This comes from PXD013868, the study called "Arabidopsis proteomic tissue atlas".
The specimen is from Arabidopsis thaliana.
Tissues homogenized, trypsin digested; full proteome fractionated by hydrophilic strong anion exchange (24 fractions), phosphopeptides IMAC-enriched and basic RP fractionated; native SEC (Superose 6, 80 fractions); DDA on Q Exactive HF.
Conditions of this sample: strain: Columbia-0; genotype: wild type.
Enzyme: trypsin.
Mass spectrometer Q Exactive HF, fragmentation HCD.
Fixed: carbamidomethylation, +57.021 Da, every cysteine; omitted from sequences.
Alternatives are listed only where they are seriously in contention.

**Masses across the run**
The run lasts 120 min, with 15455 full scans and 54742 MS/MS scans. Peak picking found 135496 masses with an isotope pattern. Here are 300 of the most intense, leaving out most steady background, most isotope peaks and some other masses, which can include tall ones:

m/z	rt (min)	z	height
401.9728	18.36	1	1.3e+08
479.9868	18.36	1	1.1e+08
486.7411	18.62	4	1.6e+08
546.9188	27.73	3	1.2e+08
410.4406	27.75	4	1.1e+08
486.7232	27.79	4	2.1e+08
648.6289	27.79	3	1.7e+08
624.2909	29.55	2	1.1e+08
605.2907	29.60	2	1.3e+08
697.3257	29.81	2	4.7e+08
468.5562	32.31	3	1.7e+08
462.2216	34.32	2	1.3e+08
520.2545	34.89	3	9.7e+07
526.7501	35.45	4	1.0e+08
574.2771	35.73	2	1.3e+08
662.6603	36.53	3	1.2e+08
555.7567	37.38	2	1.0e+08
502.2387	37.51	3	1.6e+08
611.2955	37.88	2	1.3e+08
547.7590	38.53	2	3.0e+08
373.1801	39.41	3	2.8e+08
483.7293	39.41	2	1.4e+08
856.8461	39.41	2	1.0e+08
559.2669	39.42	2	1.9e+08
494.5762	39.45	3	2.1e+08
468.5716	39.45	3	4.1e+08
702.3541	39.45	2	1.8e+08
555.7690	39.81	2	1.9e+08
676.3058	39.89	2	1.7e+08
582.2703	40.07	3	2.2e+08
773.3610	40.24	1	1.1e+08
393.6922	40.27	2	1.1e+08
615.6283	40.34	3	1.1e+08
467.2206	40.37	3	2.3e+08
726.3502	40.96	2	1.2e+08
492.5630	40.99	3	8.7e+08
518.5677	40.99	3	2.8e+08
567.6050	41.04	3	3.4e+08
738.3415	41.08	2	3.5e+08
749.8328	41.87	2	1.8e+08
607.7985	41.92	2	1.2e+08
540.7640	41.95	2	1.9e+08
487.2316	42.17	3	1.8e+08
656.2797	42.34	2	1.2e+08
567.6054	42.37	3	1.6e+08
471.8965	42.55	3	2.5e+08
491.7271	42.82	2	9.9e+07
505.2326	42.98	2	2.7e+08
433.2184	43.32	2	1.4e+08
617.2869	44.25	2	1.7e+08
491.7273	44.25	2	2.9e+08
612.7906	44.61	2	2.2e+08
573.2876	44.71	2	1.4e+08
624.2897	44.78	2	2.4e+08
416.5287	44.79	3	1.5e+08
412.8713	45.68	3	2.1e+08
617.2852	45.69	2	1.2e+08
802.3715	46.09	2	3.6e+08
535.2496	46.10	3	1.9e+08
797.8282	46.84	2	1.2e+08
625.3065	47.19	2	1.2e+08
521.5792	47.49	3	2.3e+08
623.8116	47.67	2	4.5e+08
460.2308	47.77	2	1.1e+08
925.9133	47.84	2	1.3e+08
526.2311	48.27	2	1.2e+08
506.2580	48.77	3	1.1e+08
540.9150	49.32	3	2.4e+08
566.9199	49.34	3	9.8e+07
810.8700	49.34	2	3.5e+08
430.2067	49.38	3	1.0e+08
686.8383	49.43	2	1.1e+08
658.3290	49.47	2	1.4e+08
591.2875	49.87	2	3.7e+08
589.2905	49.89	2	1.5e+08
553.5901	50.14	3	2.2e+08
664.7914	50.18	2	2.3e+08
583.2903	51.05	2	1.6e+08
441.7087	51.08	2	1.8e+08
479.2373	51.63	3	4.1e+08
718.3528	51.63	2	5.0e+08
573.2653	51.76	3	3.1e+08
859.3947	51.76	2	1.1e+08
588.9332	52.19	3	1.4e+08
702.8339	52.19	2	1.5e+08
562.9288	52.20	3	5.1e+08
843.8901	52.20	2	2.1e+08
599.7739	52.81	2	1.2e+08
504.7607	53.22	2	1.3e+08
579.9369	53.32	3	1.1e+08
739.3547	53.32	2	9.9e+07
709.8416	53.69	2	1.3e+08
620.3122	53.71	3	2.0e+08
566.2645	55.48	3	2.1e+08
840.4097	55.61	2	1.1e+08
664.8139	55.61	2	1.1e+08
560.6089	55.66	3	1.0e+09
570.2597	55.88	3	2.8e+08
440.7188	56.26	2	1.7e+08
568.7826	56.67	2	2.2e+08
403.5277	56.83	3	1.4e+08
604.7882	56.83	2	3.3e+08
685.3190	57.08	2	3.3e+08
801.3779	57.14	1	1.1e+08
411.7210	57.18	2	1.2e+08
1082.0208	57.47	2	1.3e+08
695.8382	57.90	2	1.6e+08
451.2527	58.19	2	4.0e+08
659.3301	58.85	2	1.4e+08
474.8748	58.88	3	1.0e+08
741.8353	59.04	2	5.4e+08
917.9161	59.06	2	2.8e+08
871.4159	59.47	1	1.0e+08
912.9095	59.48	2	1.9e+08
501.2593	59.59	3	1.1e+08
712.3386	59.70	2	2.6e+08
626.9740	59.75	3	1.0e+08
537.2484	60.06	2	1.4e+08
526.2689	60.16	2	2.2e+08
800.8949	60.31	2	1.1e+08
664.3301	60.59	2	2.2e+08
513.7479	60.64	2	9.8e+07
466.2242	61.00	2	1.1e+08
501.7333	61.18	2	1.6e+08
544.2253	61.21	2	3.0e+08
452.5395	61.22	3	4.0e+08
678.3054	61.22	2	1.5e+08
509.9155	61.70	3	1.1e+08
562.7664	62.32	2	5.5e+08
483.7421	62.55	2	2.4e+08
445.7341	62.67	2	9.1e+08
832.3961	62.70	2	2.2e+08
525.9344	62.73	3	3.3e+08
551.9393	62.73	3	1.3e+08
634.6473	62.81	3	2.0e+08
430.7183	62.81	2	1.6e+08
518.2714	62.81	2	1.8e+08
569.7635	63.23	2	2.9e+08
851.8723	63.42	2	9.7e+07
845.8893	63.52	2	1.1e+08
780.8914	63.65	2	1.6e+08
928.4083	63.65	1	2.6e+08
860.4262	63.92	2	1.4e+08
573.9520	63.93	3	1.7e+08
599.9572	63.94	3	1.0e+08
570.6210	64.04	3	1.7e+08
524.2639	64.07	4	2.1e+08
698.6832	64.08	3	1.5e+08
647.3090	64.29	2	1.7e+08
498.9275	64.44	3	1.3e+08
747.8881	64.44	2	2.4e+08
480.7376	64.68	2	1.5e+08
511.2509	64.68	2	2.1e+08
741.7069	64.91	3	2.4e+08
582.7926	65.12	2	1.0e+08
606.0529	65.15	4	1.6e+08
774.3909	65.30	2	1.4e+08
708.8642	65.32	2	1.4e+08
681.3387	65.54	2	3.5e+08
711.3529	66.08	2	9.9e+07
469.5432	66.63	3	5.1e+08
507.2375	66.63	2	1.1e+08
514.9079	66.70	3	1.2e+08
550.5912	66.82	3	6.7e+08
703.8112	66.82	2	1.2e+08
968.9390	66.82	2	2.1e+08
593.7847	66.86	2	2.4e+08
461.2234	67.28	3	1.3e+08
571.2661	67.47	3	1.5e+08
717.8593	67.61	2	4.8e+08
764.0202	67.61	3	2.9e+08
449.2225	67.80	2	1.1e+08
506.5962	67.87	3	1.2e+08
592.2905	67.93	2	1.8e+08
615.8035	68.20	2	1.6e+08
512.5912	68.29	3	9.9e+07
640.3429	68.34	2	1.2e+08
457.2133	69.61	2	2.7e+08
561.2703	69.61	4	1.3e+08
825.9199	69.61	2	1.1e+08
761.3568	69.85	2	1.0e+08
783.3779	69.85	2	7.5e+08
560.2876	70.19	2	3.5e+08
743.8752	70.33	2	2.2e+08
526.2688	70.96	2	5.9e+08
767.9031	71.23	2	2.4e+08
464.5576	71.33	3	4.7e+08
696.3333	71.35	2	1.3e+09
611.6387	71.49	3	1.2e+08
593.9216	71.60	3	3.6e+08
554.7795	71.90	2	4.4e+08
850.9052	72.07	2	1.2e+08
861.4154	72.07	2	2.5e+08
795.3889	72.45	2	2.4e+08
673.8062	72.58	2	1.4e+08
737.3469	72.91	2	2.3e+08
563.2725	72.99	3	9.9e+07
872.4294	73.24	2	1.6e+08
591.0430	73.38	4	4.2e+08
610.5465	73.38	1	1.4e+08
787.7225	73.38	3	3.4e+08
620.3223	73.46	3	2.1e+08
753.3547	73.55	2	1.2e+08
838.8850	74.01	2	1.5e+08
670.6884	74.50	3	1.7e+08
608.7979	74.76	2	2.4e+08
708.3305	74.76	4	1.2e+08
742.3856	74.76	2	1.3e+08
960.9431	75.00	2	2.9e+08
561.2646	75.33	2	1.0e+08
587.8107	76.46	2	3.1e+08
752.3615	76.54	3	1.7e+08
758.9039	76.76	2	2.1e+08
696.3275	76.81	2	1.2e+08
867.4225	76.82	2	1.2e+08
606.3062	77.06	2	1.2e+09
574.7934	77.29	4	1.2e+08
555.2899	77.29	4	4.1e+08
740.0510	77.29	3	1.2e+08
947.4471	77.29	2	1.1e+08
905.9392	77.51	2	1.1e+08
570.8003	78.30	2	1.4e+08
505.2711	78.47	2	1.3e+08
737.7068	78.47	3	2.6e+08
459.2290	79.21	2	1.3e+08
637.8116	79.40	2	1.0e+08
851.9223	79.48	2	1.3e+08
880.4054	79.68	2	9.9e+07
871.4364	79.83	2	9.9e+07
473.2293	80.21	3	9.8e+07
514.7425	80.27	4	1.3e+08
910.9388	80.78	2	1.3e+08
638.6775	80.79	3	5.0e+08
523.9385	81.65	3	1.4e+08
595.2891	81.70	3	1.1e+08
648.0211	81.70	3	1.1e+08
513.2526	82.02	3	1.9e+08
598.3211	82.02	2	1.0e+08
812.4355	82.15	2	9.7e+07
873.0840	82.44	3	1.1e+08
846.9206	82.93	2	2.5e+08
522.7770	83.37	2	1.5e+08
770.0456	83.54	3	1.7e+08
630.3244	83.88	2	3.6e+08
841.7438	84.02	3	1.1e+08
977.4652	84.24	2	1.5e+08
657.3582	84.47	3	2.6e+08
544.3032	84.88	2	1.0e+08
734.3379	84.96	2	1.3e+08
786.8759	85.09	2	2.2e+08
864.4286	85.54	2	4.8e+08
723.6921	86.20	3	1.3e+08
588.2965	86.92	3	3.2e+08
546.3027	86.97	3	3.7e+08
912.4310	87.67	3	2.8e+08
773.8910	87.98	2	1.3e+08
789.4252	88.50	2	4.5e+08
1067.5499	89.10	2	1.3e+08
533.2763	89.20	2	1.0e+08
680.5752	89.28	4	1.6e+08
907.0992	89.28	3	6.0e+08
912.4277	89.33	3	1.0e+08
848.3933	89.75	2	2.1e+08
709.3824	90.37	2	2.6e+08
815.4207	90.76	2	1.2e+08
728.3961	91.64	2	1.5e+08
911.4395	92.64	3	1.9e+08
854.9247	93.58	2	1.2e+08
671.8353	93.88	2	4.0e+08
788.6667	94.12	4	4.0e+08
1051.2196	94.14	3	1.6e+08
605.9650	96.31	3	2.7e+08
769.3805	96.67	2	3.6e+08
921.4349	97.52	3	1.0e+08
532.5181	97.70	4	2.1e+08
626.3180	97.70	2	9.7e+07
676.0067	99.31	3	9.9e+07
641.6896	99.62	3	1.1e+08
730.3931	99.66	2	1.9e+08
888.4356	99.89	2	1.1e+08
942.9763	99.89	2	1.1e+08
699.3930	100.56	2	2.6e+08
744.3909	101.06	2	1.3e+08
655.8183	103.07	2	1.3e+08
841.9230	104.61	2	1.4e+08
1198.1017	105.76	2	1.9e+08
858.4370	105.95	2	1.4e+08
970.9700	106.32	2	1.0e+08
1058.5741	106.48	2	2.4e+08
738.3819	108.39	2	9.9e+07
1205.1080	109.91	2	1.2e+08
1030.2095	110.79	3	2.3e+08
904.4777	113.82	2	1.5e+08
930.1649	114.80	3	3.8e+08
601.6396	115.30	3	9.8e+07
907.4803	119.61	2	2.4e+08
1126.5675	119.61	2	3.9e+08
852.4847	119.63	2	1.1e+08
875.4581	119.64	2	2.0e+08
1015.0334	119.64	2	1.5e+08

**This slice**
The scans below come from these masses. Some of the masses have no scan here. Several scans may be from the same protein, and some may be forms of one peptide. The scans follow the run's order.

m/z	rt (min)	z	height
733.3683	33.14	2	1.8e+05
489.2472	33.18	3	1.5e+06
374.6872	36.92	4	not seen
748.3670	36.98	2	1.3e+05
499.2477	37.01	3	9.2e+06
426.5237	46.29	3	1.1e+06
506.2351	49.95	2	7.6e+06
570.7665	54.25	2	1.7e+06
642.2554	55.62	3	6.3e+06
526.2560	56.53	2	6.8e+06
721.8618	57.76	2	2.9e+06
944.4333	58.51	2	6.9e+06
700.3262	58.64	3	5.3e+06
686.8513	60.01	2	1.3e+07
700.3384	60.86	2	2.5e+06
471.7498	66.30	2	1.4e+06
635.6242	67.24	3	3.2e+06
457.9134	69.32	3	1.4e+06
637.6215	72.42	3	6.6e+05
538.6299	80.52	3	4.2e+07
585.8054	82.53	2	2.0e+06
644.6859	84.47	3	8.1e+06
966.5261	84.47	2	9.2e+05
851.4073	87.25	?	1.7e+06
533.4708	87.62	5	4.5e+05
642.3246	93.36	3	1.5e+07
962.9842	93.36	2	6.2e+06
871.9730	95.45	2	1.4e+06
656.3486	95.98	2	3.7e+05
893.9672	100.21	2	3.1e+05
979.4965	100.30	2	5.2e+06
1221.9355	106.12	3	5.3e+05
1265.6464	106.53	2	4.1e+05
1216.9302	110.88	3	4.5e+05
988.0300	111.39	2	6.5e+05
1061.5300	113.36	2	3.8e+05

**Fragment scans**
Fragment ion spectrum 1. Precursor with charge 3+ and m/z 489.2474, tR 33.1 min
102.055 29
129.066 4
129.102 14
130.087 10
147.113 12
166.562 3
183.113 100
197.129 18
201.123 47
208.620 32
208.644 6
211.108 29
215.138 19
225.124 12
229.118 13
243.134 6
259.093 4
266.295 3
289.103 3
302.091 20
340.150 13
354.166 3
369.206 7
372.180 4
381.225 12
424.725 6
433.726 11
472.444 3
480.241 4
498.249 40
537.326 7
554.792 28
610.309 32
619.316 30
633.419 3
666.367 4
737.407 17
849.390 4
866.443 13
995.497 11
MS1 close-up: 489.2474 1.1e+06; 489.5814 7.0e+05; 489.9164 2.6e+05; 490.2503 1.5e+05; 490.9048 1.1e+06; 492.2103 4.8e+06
First choice: EVELEEAERPHK
Confidence: 0.99
Interpreted peaks:
147.11,y1+ +K
381.23,y3+ +PH
537.33,y4+ +R
666.37,y5+ +E
737.41,y6+ +A
369.21,y6++
866.44,y7+ +E
433.73,y7++
995.50,y8+ +E
498.25,y8++
554.79,y9++ +L
619.32,y10++ +E
229.12,b2+ +EV
129.10,y1-H2O+
130.09,y1-NH3+
424.73,y7-H2O++
610.31,y10-H2O++
211.11,b2-H2O+
340.15,b3-H2O+
102.06,a1+
201.12,a2+
215.14,internal EL-CO
225.12,internal EL-H2O
243.13,internal EL
259.09,internal EE

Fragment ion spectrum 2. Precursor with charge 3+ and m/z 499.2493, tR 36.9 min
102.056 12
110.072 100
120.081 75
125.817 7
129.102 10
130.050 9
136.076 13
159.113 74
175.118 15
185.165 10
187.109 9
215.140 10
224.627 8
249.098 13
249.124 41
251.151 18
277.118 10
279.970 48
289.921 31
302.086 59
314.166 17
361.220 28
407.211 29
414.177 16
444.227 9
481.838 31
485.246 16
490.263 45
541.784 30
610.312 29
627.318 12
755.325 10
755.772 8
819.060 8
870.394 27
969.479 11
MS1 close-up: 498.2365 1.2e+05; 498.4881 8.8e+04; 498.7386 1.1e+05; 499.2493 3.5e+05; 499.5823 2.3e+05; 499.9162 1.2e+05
First choice: FEHLVNEHEVSR
Confidence: 0.99
Interpreted peaks:
175.12,y1+ +R
361.22,y3+ +VS
490.26,y4+ +E
627.32,y5+ +H
314.17,y5++
969.48,y8+ +VNE
485.25,y8++
541.78,y9++ +L
610.31,y10++ +H
407.21,y10+++
277.12,b2+ +FE
414.18,b3+ +H
249.12,a2+
159.11,internal VS-CO
187.11,internal VS
251.15,internal HL
102.06,imm E
110.07,imm H
120.08,imm F

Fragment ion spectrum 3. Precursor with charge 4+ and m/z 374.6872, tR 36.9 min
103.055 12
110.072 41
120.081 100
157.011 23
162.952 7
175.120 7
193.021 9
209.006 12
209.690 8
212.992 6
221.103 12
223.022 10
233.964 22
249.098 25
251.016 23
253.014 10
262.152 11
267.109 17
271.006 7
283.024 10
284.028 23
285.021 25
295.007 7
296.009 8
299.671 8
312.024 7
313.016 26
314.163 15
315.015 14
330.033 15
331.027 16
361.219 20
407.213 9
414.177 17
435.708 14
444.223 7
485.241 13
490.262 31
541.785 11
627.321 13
Same neutral mass as scan 2, in a different charge state and at about the same time. Recurring here: scan 2's y1+, y3+, y4+, y5+, y5++, y8++, y9++ and y10+++.
First choice: FEHLVNEHEVSR
Confidence: 0.99
Interpreted peaks:
175.12,y1+ +R
262.15,y2+ +S
361.22,y3+ +V
490.26,y4+ +E
627.32,y5+ +H
314.16,y5++
435.71,y7++ +NE
485.24,y8++ +V
541.79,y9++ +L
407.21,y10+++ +H
414.18,b3+ +FEH
249.10,internal EH-H2O
267.11,internal EH
110.07,imm H
120.08,imm F

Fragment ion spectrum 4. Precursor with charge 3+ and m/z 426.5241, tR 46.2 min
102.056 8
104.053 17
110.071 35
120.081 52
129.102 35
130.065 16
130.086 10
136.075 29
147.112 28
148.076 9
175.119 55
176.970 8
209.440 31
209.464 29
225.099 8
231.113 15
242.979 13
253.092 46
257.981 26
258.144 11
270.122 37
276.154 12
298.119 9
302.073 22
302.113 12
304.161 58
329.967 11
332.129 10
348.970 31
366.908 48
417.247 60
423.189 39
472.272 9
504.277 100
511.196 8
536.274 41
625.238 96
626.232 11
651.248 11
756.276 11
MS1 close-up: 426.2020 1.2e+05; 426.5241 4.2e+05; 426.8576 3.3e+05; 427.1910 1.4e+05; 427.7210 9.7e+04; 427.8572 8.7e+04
First choice: no confident match

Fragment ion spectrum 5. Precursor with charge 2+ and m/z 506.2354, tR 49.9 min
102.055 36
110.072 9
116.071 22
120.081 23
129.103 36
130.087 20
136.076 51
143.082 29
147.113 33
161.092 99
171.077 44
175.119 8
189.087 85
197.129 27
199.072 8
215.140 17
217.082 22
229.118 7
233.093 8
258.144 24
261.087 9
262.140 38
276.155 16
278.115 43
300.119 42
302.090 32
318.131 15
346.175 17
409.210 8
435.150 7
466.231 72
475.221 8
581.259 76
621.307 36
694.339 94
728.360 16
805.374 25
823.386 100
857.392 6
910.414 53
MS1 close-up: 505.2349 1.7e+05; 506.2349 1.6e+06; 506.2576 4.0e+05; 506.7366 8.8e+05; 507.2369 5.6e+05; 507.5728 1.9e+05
First choice: TSELDGFDK
Confidence: 0.99
Interpreted peaks:
147.11,y1+ +K
262.14,y2+ +D
409.21,y3+ +F
466.23,y4+ +G
581.26,y5+ +D
694.34,y6+ +L
823.39,y7+ +E
910.41,y8+ +S
189.09,b2+ +TS
318.13,b3+ +E
129.10,y1-H2O+
130.09,y1-NH3+
805.37,y7-H2O+
171.08,b2-H2O+
300.12,b3-H2O+
161.09,a2+
199.07,internal SE-H2O
217.08,internal SE
229.12,internal LD
435.15,internal DGFD
102.06,imm E
120.08,imm F

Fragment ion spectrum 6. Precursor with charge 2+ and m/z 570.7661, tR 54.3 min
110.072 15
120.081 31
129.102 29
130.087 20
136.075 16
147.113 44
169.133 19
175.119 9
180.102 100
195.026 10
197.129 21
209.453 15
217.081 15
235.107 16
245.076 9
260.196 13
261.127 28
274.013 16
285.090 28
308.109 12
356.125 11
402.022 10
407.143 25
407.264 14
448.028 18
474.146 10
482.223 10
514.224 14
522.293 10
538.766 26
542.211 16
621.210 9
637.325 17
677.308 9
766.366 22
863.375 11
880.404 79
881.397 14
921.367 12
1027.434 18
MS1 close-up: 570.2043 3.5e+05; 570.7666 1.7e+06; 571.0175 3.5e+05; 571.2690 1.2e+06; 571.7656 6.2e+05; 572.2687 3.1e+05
First choice: LM(ox)NEDDFIK
Confidence: 0.99
Interpreted peaks:
147.11,y1+ +K
260.20,y2+ +I
407.26,y3+ +F
522.29,y4+ +D
637.33,y5+ +D
766.37,y6+ +E
880.40,y7+ +N
1027.43,y8+ +M(ox)
514.22,y8++
261.13,b2+ +LM(ox)
129.10,y1-H2O+
130.09,y1-NH3+
863.38,y7-NH3+
482.22,y8-CH4SO++
197.13,b2-CH4SO+
538.77,parent-CH4SO++
474.15,internal NEDD
120.08,imm F

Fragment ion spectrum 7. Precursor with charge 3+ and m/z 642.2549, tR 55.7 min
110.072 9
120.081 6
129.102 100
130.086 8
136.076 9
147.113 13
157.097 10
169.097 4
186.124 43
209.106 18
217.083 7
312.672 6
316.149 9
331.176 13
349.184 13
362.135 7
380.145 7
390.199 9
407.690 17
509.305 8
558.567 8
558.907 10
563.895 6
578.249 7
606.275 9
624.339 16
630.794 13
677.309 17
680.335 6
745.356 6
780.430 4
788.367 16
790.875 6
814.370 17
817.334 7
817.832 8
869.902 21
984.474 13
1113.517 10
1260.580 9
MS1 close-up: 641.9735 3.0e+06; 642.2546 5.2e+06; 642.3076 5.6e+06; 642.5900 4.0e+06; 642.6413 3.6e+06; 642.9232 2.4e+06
First choice: unidentified
Several fragments fit a peptide of similar m/z: GKYSEVFEGIHATDNEK, 3+, precursor 641.97. Ions: y1+ 147.11, b2+ 186.12, y3+ 390.20, y5+ 606.28, y6+ 677.31, y7+ 814.37, y9+ 984.47, y10+ 1113.52, y11+ 1260.58

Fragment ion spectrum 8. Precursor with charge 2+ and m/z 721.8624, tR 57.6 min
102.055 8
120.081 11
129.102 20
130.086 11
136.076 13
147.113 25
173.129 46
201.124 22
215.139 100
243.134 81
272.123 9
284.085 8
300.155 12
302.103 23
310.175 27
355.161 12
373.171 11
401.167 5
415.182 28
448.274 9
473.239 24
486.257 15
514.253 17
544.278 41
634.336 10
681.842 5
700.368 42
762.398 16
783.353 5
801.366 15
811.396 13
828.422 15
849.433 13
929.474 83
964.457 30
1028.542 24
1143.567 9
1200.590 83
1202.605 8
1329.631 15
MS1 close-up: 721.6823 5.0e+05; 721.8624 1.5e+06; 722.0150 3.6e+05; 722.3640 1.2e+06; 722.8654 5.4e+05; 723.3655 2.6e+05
First choice: LEGDVTQGVAYYK
Confidence: 0.99
Interpreted peaks:
147.11,y1+ +K
310.18,y2+ +Y
473.24,y3+ +Y
544.28,y4+ +A
700.37,y6+ +GV
828.42,y7+ +Q
929.47,y8+ +T
1028.54,y9+ +V
1143.57,y10+ +D
1200.59,y11+ +G
1329.63,y12+ +E
243.13,b2+ +LE
300.16,b3+ +G
415.18,b4+ +D
514.25,b5+ +V
129.10,y1-H2O+
130.09,y1-NH3+
811.40,y7-NH3+
783.35,b8-NH3+
215.14,a2+
486.26,a5+
272.12,internal GDV
373.17,internal GDVT
401.17,internal EGDV
102.06,imm E
136.08,imm Y
Likely co-fragmented peptide: SIEEENVPTTVDSGAADTTVK, 3+, precursor 721.68. Ions: b2+ 201.12, y4+ 448.27, y8+ 762.40, b7+ 801.37, y9+ 849.43, y10+ 964.46

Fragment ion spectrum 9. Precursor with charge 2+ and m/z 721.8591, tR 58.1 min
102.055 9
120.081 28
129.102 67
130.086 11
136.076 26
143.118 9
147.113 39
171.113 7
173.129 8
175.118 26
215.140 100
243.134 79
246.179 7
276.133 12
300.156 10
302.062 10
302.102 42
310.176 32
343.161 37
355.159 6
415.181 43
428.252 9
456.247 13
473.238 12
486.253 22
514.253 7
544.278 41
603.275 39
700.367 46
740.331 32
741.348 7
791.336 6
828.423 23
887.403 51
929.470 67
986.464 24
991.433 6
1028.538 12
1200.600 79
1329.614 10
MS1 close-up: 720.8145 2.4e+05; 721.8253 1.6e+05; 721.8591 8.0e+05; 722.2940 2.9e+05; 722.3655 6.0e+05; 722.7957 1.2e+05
The same precursor as scan 8. Shared peaks include that scan's y3+, y4+, y6+, y7+, y8+, y9+, y11+ and y12+.
First choice: LEGDVTQGVAYYK
Confidence: 0.99
Interpreted peaks:
147.11,y1+ +K
310.18,y2+ +Y
473.24,y3+ +Y
544.28,y4+ +A
700.37,y6+ +GV
828.42,y7+ +Q
929.47,y8+ +T
1028.54,y9+ +V
1200.60,y11+ +GD
1329.61,y12+ +E
243.13,b2+ +LE
300.16,b3+ +G
415.18,b4+ +D
514.25,b5+ +V
129.10,y1-H2O+
130.09,y1-NH3+
215.14,a2+
486.25,a5+
143.12,internal VA-CO
171.11,internal VA
102.06,imm E
136.08,imm Y

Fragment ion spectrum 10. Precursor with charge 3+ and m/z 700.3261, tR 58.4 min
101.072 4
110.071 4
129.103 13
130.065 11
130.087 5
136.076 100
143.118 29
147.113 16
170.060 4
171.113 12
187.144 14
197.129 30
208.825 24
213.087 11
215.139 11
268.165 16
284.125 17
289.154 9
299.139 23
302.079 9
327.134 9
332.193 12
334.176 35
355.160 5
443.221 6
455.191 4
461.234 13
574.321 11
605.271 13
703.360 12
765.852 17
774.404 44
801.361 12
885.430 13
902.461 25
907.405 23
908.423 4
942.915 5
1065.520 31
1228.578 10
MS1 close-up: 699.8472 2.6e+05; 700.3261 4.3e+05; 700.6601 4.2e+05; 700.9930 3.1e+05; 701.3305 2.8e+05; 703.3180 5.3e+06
First choice: ITAPDAPYDDDQM(ox)KEVFK
Confidence: 0.90
Interpreted peaks:
147.11,y1+ +K
197.13,y3++ +VF
765.85,y12++
801.36,y13++ +A
907.41,y15++ +PD
605.27,y15+++
942.92,y16++ +A
215.14,b2+ +IT
129.10,y1-H2O+
130.09,y1-NH3+
268.17,b3-H2O+
187.14,a2+
284.13,internal APD
355.16,internal APDA
101.07,imm Q
136.08,imm Y
Likely co-fragmented peptide: GIYYQAEIEGQK, 2+, precursor 699.85. Ions: b2+ 171.11, y3+ 332.19, b3+ 334.18, y4+ 461.23, y5+ 574.32, y6+ 703.36, y7+ 774.40, y8+ 902.46, y9+ 1065.52, y10+ 1228.58

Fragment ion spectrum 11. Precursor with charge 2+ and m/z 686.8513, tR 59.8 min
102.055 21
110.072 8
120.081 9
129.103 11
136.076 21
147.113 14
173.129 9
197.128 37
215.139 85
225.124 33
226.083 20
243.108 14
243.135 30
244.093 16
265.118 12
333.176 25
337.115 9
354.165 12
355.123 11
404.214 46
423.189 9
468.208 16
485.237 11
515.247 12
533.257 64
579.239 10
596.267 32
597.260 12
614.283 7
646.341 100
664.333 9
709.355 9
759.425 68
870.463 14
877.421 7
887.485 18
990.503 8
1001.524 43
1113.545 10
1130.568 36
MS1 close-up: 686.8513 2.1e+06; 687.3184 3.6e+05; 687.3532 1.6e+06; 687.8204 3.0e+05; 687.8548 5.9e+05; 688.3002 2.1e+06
First choice: ELENQIIEAGEK
Confidence: 0.99
Interpreted peaks:
147.11,y1+ +K
333.18,y3+ +GE
404.21,y4+ +A
533.26,y5+ +E
646.34,y6+ +I
759.43,y7+ +I
887.49,y8+ +Q
1001.52,y9+ +N
1130.57,y10+ +E
243.14,b2+ +EL
614.28,b5+ +ENQ
129.10,y1-H2O+
515.25,y5-H2O+
870.46,y8-NH3+
1113.55,y10-NH3+
225.12,b2-H2O+
354.17,b3-H2O+
468.21,b4-H2O+
596.27,b5-H2O+
709.36,b6-H2O+
102.06,a1+
215.14,a2+
226.08,internal EN-H2O
243.11,internal NQ
244.09,internal EN
485.24,internal LENQ

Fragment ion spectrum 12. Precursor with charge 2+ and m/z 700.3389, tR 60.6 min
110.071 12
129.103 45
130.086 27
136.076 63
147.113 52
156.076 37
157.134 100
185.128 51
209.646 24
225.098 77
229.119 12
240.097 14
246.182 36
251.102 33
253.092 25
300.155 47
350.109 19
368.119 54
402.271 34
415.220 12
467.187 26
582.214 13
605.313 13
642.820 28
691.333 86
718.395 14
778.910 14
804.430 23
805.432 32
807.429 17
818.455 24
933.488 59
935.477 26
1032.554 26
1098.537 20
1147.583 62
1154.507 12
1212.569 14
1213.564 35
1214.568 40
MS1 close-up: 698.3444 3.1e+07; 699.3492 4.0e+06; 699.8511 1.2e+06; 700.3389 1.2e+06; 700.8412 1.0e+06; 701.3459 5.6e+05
First choice: N(deam)HDVDSLTDGVVK
Confidence: 0.99
Interpreted peaks:
147.11,y1+ +K
246.18,y2+ +V
402.27,y4+ +GV
818.46,y8+
933.49,y9+ +D
1032.55,y10+ +V
1147.58,y11+ +D
642.82,y12++ +H
253.09,b2+ +N(deam)H
368.12,b3+ +D
467.19,b4+ +V
582.21,b5+ +D
129.10,y1-H2O+
130.09,y1-NH3+
350.11,b3-H2O+
225.10,a2+
691.33,parent-H2O++
415.22,internal VDSL
110.07,imm H

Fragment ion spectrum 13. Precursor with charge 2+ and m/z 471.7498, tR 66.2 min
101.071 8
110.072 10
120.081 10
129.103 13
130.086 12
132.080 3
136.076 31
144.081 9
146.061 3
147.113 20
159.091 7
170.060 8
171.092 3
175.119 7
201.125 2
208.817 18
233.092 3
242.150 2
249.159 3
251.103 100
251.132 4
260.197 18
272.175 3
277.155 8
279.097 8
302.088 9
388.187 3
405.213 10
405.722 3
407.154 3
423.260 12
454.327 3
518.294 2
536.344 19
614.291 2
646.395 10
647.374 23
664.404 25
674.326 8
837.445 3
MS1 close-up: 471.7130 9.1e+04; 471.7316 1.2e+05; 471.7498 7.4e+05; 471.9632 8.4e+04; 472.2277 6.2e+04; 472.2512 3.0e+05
First choice: DYQLYLK
Confidence: 0.99
Interpreted peaks:
147.11,y1+ +K
260.20,y2+ +L
423.26,y3+ +Y
536.34,y4+ +L
664.40,y5+ +Q
279.10,b2+ +DY
407.15,b3+ +Q
129.10,y1-H2O+
130.09,y1-NH3+
647.37,y5-NH3+
405.72,y6-NH3++
251.10,a2+
242.15,internal QL
249.16,internal LY-CO
277.16,internal LY
405.21,internal YQL
518.29,internal QLYL
101.07,imm Q
136.08,imm Y

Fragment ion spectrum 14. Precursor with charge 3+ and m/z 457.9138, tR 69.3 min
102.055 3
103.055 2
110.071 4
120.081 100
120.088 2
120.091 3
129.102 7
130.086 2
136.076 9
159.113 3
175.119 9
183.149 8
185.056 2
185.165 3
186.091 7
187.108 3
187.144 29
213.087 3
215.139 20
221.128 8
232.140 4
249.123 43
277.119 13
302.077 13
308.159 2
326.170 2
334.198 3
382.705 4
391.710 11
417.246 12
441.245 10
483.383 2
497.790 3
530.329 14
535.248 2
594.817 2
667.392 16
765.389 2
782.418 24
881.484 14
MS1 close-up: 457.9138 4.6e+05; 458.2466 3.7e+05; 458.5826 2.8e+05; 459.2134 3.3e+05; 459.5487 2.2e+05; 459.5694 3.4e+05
First choice: FETLVN(deam)HLIER
Confidence: 0.99
Interpreted peaks:
175.12,y1+ +R
417.25,y3+ +IE
530.33,y4+ +L
667.39,y5+ +H
334.20,y5++
782.42,y6+ +N(deam)
391.71,y6++
881.48,y7+ +V
441.25,y7++
497.79,y8++ +L
277.12,b2+ +FE
765.39,y6-NH3+
382.71,y6-H2O++
249.12,a2+
187.14,internal TL-CO
215.14,internal TL
102.06,imm E
110.07,imm H
120.08,imm F

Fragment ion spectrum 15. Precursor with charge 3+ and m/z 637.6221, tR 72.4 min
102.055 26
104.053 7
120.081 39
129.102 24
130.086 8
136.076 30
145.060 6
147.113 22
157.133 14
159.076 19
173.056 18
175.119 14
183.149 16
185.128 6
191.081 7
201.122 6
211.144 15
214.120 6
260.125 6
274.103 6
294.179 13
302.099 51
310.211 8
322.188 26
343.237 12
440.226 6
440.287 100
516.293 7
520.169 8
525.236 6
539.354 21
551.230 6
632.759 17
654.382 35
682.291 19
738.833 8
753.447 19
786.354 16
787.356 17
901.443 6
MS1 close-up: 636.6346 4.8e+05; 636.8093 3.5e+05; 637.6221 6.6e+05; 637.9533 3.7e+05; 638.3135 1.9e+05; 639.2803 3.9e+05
First choice: unknown

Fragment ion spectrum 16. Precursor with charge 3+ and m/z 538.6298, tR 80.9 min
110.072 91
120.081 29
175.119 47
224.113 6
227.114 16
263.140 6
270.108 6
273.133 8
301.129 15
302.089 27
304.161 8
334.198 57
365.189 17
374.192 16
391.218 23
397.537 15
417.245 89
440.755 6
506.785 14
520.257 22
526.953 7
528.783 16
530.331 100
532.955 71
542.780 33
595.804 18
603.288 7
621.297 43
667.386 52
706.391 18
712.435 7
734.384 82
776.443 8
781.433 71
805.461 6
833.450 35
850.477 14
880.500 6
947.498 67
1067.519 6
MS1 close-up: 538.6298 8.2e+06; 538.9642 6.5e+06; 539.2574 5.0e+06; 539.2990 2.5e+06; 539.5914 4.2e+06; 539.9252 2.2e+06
Compared with scan 14, this peptide measures about 242.15 Da heavier. Recurring here: that scan's y1+, y3+, y4+, y5+ and y5++.
First choice: SRFETLVNHLIER
Confidence: 0.99
Interpreted peaks:
175.12,y1+ +R
304.16,y2+ +E
417.25,y3+ +I
530.33,y4+ +L
667.39,y5+ +H
334.20,y5++
781.43,y6+ +N
391.22,y6++
880.50,y7+ +V
440.76,y7++
520.26,b4+
621.30,b5+ +T
734.38,b6+ +L
833.45,b7+ +V
947.50,b8+ +N
542.78,b9++ +H
227.11,b2-NH3+
603.29,b5-H2O+
1067.52,b9-NH3+
706.39,a6+
805.46,a7+
532.96,parent-NH3+++
110.07,imm H
120.08,imm F

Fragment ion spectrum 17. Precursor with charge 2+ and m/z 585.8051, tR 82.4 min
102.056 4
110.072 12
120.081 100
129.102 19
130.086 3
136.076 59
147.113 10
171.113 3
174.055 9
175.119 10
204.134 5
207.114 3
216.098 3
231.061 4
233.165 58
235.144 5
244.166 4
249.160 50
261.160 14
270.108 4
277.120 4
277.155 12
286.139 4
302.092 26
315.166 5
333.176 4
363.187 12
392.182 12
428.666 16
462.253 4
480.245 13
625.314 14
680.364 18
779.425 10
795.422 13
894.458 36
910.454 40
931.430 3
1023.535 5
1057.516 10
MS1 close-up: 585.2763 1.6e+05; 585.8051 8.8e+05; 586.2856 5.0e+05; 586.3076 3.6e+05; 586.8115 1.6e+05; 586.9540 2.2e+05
First choice: LYDVSLFEGK
Confidence: 0.99
Interpreted peaks:
147.11,y1+ +K
204.13,y2+ +G
333.18,y3+ +E
480.25,y4+ +F
680.36,y6+ +SL
779.43,y7+ +V
894.46,y8+ +D
1057.52,y9+ +Y
277.16,b2+ +LY
392.18,b3+ +D
129.10,y1-H2O+
130.09,y1-NH3+
315.17,y3-H2O+
249.16,a2+
233.17,internal LF-CO
261.16,internal LF
277.12,internal FE
102.06,imm E
120.08,imm F
136.08,imm Y

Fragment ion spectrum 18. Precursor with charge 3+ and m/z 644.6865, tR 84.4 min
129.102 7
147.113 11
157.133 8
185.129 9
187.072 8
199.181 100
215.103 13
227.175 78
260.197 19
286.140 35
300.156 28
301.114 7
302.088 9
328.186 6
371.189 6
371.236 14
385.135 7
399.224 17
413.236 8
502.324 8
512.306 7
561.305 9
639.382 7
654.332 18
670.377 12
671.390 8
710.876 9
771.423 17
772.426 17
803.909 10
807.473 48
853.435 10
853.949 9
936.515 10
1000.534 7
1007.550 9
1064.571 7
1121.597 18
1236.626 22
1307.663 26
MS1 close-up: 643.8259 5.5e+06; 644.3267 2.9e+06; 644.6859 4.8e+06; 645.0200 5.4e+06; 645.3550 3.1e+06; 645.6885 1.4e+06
First choice: LLVDAIADGGAEPAHLEIK
Confidence: 0.99
Interpreted peaks:
147.11,y1+ +K
260.20,y2+ +I
502.32,y4+ +LE
639.38,y5+ +H
807.47,y7+ +PA
936.52,y8+ +E
1007.55,y9+ +A
1064.57,y10+ +G
1121.60,y11+ +G
561.31,y11++
1236.63,y12+ +D
1307.66,y13+ +A
654.33,y13++
710.88,y14++ +I
803.91,y16++ +DA
853.44,y17++ +V
227.18,b2+ +LL
512.31,b5+ +VDA
129.10,y1-H2O+
199.18,a2+
157.13,internal AI-CO
185.13,internal AI
187.07,internal DA
215.10,internal VD
286.14,internal VDA
300.16,internal DAI
301.11,internal ADGG
328.19,internal LVD
399.22,internal LVDA

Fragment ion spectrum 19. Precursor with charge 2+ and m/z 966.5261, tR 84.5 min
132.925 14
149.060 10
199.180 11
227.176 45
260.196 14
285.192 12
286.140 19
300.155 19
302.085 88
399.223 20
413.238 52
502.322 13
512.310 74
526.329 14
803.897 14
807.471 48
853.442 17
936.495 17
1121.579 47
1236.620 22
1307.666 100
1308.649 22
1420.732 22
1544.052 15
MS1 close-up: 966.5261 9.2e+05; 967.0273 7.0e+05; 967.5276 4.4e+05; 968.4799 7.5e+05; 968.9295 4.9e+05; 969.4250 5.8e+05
The same neutral mass as scan 18, in a different charge state and at about the same time. Recurring here: that scan's y2+, y4+, y7+, y11+, y12+, y13+, y16++ and y17++.
First choice: LLVDAIADGGAEPAHLEIK
Confidence: 0.99
Interpreted peaks:
260.20,y2+ +IK
502.32,y4+ +LE
807.47,y7+ +PAH
1121.58,y11+
1236.62,y12+ +D
1307.67,y13+ +A
1420.73,y14+ +I
803.90,y16++ +DA
853.44,y17++ +V
227.18,b2+ +LL
512.31,b5+ +VDA
199.18,a2+
286.14,internal VDA
300.16,internal DAI
399.22,internal LVDA

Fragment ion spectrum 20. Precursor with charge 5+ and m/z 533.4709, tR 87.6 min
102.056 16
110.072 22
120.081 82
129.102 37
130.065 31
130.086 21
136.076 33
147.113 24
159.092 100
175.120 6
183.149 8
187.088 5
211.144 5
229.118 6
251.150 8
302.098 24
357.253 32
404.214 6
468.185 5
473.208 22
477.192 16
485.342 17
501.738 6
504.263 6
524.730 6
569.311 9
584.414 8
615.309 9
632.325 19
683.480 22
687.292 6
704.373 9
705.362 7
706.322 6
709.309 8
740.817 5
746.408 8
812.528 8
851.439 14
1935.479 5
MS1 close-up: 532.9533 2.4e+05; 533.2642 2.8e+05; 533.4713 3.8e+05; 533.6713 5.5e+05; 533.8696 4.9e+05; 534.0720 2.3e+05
First choice: no confident match

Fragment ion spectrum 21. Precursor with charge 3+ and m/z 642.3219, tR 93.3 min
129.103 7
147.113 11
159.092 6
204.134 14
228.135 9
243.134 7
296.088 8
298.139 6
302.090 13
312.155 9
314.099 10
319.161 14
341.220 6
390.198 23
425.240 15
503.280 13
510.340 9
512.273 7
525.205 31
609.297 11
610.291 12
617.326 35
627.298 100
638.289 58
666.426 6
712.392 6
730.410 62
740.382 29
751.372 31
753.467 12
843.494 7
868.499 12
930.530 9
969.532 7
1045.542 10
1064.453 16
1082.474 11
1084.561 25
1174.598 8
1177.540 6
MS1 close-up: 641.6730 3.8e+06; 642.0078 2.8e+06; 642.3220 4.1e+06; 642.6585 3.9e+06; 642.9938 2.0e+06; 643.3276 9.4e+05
First choice: SHDNALIEDSIINIADGK
Confidence: 0.99
Interpreted peaks:
147.11,y1+ +K
204.13,y2+ +G
319.16,y3+ +D
390.20,y4+ +A
503.28,y5+ +I
617.33,y6+ +N
730.41,y7+ +I
843.49,y8+ +I
930.53,y9+ +S
1174.60,y11+ +ED
525.21,b5+
638.29,b6+ +L
751.37,b7+ +I
1082.47,b10+ +EDS
129.10,y1-H2O+
712.39,y7-H2O+
1177.54,b11-H2O+
610.29,a6+
228.14,internal IN
243.13,internal IE
341.22,internal IIN

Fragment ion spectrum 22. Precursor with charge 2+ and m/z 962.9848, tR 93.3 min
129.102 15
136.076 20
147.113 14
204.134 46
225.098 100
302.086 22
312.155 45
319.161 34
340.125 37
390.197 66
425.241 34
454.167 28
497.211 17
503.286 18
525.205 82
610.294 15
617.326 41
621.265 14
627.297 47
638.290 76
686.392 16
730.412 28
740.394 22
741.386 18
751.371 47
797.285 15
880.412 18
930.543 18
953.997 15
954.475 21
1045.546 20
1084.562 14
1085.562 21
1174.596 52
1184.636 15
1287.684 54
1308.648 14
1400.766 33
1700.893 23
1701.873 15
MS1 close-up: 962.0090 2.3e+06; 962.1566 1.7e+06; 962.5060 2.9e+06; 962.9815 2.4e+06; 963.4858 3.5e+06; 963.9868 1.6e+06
Same neutral mass as scan 21, at another charge and at about the same time. The peaks in common include that scan's y1+, y2+, y3+, y4+, y5+, y6+, y7+ and y11+.
First choice: SHDNALIEDSIINIADGK
Confidence: 0.99
Interpreted peaks:
147.11,y1+ +K
204.13,y2+ +G
319.16,y3+ +D
390.20,y4+ +A
503.29,y5+ +I
617.33,y6+ +N
730.41,y7+ +I
1045.55,y10+ +DSI
1174.60,y11+ +E
1287.68,y12+ +I
1400.77,y13+ +L
1700.89,y16+ +DNA
225.10,b2+ +SH
340.13,b3+ +D
454.17,b4+ +N
525.21,b5+ +A
638.29,b6+ +L
751.37,b7+ +I
880.41,b8+ +E
1308.65,b12+
129.10,y1-H2O+
621.27,b6-NH3+
497.21,a5+
610.29,a6+
954.48,parent-NH3++

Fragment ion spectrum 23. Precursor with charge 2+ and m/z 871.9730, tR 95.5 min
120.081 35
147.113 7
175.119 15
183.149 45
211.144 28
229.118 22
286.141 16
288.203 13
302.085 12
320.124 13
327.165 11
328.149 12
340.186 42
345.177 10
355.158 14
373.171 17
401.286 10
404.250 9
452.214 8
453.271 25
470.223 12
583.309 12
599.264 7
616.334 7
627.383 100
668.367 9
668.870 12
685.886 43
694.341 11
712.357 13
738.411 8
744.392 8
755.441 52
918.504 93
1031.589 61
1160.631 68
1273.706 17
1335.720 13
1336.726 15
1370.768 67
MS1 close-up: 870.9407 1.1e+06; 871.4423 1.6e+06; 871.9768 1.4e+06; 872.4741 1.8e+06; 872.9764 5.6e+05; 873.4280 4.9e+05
First choice: LN(deam)GSPIELYQPEILR
Confidence: 0.98
Interpreted peaks:
175.12,y1+ +R
288.20,y2+ +L
401.29,y3+ +I
627.38,y5+ +PE
755.44,y6+ +Q
918.50,y7+ +Y
1031.59,y8+ +L
1160.63,y9+ +E
1273.71,y10+ +I
1370.77,y11+ +P
685.89,y11++
229.12,b2+ +LN(deam)
286.14,b3+ +G
373.17,b4+ +S
470.22,b5+ +P
583.31,b6+ +I
712.36,b7+ +E
738.41,y6-NH3+
355.16,b4-H2O+
452.21,b5-H2O+
694.34,b7-H2O+
345.18,a4+
183.15,internal PI-CO
211.14,internal PI
340.19,internal PIE
453.27,internal PIEL
616.33,internal PIELY
744.39,internal PIELYQ

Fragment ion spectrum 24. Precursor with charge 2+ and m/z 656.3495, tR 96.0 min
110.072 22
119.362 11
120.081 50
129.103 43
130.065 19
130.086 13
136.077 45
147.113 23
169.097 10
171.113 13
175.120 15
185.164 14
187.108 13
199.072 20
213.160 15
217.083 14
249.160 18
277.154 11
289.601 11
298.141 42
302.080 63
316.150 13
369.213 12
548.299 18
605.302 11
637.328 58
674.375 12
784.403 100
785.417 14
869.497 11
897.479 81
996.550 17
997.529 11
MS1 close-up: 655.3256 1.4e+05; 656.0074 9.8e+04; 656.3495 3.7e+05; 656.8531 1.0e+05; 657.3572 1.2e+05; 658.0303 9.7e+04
First choice: ESVVLFGEYLR
Confidence: 0.99
Interpreted peaks:
175.12,y1+ +R
637.33,y5+
784.40,y6+ +F
897.48,y7+ +L
996.55,y8+ +V
217.08,b2+ +ES
316.15,b3+ +V
199.07,b2-H2O+
298.14,b3-H2O+
169.10,internal SV-H2O
185.16,internal VL-CO
187.11,internal SV
213.16,internal VL
249.16,internal YL-CO
277.15,internal YL
120.08,imm F
136.08,imm Y

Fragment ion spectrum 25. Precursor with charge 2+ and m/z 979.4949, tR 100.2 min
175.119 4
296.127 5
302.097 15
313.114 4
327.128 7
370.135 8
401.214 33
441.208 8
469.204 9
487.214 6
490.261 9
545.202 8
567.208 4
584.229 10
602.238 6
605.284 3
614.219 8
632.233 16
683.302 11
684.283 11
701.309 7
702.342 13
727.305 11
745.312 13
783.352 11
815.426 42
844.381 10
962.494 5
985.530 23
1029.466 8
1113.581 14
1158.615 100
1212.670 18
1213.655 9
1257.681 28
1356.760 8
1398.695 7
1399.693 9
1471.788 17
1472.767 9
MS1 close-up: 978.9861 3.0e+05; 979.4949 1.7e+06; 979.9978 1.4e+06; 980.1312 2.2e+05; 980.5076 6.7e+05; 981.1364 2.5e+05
First choice: ENSGVDVVPVFISVDPER
Confidence: 0.99
Interpreted peaks:
175.12,y1+ +R
401.21,y3+ +PE
702.34,y6+ +SVD
815.43,y7+ +I
962.49,y8+ +F
1158.62,y10+ +PV
1257.68,y11+ +V
1356.76,y12+ +V
1471.79,y13+ +D
487.21,b5+
602.24,b6+ +D
701.31,b7+ +V
313.11,b3-H2O+
370.14,b4-H2O+
469.20,b5-H2O+
584.23,b6-H2O+
683.30,b7-H2O+
684.28,b7-NH3+
783.35,b8-NH3+

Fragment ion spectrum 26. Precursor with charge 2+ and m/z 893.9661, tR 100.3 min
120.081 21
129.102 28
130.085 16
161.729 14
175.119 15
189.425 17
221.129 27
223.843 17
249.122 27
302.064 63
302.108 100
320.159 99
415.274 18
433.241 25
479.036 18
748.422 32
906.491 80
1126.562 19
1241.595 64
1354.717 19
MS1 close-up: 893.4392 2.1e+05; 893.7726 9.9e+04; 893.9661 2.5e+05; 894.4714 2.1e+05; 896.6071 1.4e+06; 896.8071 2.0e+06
First choice: TFALIN(deam)GYSAPLEVYK
Confidence: 0.90
Interpreted peaks:
748.42,y6+
906.49,y8+ +SA
1126.56,y10+ +GY
1241.60,y11+ +N(deam)
249.12,b2+ +TF
320.16,b3+ +A
433.24,b4+ +L
129.10,y1-H2O+
130.09,y1-NH3+
221.13,a2+
120.08,imm F

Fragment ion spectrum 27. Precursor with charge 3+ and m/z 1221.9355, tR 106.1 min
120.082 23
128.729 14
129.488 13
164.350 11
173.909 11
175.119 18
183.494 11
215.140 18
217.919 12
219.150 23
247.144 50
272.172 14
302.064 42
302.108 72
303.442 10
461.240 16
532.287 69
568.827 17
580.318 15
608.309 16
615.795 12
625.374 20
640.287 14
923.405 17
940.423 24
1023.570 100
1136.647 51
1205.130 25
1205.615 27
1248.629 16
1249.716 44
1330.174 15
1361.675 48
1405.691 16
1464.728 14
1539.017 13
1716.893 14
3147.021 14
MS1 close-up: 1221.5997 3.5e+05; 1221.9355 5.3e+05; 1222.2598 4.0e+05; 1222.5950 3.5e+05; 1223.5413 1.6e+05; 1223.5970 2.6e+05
First choice: FVVDFMNSPESPM(ox)SQSGNDDLVIIGGGHAATLALR via the M+2 peak
Confidence: 0.90
Interpreted peaks:
175.12,y1+ +R
1023.57,y11+
1136.65,y12+ +I
568.83,y12++
625.37,y13++ +I
1248.63,y25++
1361.68,y27++ +PE
247.14,b2+ +FV
461.24,b4+ +VD
608.31,b5+ +F
940.42,b8+ +MNS
923.41,b8-NH3+
219.15,a2+
215.14,internal TL
120.08,imm F

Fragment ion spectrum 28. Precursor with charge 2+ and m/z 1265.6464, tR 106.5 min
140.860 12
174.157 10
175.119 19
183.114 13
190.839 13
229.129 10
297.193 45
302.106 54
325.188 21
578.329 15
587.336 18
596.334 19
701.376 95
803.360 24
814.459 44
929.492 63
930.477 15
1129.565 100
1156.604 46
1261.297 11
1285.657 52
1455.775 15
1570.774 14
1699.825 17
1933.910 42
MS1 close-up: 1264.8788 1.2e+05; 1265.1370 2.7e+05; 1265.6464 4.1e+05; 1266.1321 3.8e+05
First choice: no reliable match
Several fragments fit a peptide of similar m/z: VTAPGGISFEDGIENIDIGGPAMIR, 2+, precursor 1265.14. Ions: y1+ 175.12, y5+ 587.34, y7+ 701.38, y8+ 814.46, y9+ 929.49, y12+ 1285.66, y16+ 1699.83

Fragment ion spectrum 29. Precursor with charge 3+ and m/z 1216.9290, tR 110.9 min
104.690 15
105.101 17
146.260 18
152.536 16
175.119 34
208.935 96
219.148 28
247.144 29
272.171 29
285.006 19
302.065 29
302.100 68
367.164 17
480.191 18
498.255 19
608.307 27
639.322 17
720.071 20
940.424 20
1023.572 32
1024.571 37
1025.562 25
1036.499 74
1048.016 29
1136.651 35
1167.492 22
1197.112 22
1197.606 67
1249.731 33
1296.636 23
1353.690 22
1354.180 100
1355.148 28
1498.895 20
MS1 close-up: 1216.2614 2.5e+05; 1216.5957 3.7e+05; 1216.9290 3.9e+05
First choice: FVVDFMNSPESPMSQSGNDDLVIIGGGHAATLALR via the M+3 peak
Confidence: 0.30
Close rivals: FVVDFMNSPESPMSQSGN(deam)DDLVIIGGGHAATLALR via the M+2 peak (confidence 0.25); FVVDFMNSPESPMSQ(deam)SGNDDLVIIGGGHAATLALR via the M+2 peak (confidence 0.05)
Interpreted peaks for the first candidate:
175.12,y1+ +R
1023.57,y11+
1136.65,y12+ +I
1249.73,y13+ +I
1197.11,y24++
1353.69,y27++ +PES
247.14,b2+ +FV
608.31,b5+ +VDF
940.42,b8+ +MNS
1296.64,y26-NH3++
219.15,a2+
480.19,internal FMNS
1024.57,y11+ iso1
1197.61,y24++ iso1
1354.18,y27++ iso1

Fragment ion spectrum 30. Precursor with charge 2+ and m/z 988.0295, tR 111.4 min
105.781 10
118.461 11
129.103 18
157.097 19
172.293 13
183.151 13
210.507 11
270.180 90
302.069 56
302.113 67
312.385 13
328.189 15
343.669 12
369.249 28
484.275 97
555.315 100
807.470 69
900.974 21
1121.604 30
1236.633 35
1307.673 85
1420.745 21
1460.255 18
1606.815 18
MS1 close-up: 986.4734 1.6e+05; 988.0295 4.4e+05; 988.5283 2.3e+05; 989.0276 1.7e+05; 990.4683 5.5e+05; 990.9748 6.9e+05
Relative to scan 18, this peptide measures about 43.01 Da heavier. Shared peaks include that scan's y7+, y11+, y12+ and y13+. Moved by the same mass: that scan's b2+ to 270.18, b5+ to 555.32.
First choice: (carb)-LLVDAIADGGAEPAHLEIK
Confidence: 0.90
Interpreted peaks:
807.47,y7+
1121.60,y11+
1236.63,y12+ +D
1307.67,y13+ +A
1420.75,y14+ +I
1606.82,y16+ +DA
157.10,b1+ +(carb)-L
270.18,b2+ +L
369.25,b3+ +V
484.28,b4+ +D
555.32,b5+ +A
900.97,y18-H2O++
129.10,a1+
328.19,internal LVD

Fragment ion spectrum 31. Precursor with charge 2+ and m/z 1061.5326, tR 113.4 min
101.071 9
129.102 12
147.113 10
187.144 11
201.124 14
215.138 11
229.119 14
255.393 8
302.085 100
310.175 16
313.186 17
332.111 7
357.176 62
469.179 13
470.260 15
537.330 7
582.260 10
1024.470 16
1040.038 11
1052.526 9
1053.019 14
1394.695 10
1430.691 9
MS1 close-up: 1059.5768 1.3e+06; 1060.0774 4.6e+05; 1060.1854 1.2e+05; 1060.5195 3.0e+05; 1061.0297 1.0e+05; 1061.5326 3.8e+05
First choice: DIQIQ(deam)QMEEQLNQLVYK via the M+1 peak
Confidence: 0.35
Close rivals: DIQIQQ(deam)MEEQLNQLVYK via the M+1 peak (confidence 0.25); DIQIQQMEEQLNQLVYK via the M+2 peak (confidence 0.15); DIQIQQMEEQLN(deam)QLVYK via the M+1 peak (confidence 0.10)
Interpreted peaks for the first candidate:
147.11,y1+ +K
310.18,y2+ +Y
1394.70,y11+
229.12,b2+ +DI
357.18,b3+ +Q
470.26,b4+ +I
129.10,y1-H2O+
201.12,a2+
101.07,imm Q

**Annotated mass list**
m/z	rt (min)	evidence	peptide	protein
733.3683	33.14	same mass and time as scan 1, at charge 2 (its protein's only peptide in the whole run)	EVELEEAERPHK	Uncharacterized protein At2g41440 (O80819) (rests on one peptide)
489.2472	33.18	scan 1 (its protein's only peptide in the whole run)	EVELEEAERPHK	Uncharacterized protein At2g41440 (O80819) (rests on one peptide)
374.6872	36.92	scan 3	FEHLVNEHEVSR	Uncharacterized protein (A0A178UAC7)
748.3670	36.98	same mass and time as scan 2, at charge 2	FEHLVNEHEVSR	Uncharacterized protein (A0A178UAC7)
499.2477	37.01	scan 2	FEHLVNEHEVSR	Uncharacterized protein (A0A178UAC7)
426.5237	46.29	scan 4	not assigned	-
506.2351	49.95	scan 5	TSELDGFDK	PTEN2A
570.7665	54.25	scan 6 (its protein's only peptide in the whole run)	LM(ox)NEDDFIK	COQ6 (rests on one peptide)
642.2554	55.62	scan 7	not assigned	-
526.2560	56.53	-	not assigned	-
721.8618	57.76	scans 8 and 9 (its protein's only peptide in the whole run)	LEGDVTQGVAYYK	SPY (rests on one peptide)
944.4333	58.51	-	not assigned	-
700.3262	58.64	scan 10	ITAPDAPYDDDQM(ox)KEVFK	PDS5C
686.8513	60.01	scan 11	ELENQIIEAGEK	PDS5C
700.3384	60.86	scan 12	N(deam)HDVDSLTDGVVK	HCC1
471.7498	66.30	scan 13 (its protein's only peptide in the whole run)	DYQLYLK	DDT domain-containing protein (Q9FNM6) (rests on one peptide)
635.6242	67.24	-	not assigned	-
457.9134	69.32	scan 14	FETLVN(deam)HLIER	HSP70-10
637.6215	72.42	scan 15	not assigned	-
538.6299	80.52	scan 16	SRFETLVNHLIER	HSP70-10
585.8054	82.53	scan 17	LYDVSLFEGK	PTEN2A
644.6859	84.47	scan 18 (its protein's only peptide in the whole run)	LLVDAIADGGAEPAHLEIK	At3g53970 (rests on one peptide)
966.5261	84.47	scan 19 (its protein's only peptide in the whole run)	LLVDAIADGGAEPAHLEIK	At3g53970 (rests on one peptide)
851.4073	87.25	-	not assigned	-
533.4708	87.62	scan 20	not assigned	-
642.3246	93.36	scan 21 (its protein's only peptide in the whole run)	SHDNALIEDSIINIADGK	AGD12 (rests on one peptide)
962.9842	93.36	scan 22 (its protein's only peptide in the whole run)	SHDNALIEDSIINIADGK	AGD12 (rests on one peptide)
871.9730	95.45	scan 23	LN(deam)GSPIELYQPEILR	RPS16B
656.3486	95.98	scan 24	ESVVLFGEYLR	Uncharacterized protein (A0A178UAC7)
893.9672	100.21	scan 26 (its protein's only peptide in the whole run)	TFALIN(deam)GYSAPLEVYK	ALG9 (rests on one peptide)
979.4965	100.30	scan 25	ENSGVDVVPVFISVDPER	HCC1
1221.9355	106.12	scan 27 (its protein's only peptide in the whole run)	FVVDFMNSPESPM(ox)SQSGNDDLVIIGGGHAATLALR via the M+2 peak	hypothetical protein (A0A7G2E7B3) (rests on one peptide)
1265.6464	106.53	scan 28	not assigned	-
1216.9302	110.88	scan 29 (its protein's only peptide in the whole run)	FVVDFMNSPESPMSQSGNDDLVIIGGGHAATLALR via the M+3 peak (only a guess)	hypothetical protein (A0A7G2E7B3), if the peptide is right (rests on one peptide)
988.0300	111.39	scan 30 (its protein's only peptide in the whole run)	(carb)-LLVDAIADGGAEPAHLEIK	At3g53970 (rests on one peptide)
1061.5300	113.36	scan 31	DIQIQ(deam)QMEEQLNQLVYK via the M+1 peak (uncertain)	Uncharacterized protein (A0A178UAC7)

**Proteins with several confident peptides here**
- Scans 2, 3, 24 and 31: 3 peptides of Uncharacterized protein (AXX17_At5g04650, A0A178UAC7). These scans cover residues 138-148, 193-204 and 313-329 of its 434 residues.
- Scans 5 and 17: 2 peptides of Phosphatidylinositol 3,4,5-trisphosphate 3-phosphatase and protein-tyrosine-phosphatase PTEN2A (PTEN2A, Q9LT75). These scans cover residues 214-223 and 433-441 of its 611 residues.
- Scans 10 and 11: 2 peptides of Sister chromatid cohesion protein PDS5 homolog C (PDS5C, Q8GUP3). These scans cover residues 7-18 and 89-106 of its 873 residues.
- Scans 12 and 25: 2 peptides of Protein SCO1 homolog 1, mitochondrial (HCC1, Q8VYP0). These scans cover residues 226-243 and 315-327 of its 334 residues.
- Scans 14 and 16: 2 peptides of Heat shock 70 kDa protein 10, mitochondrial (HSP70-10, Q9LDZ0). These scans cover residues 352-364 of its 682 residues.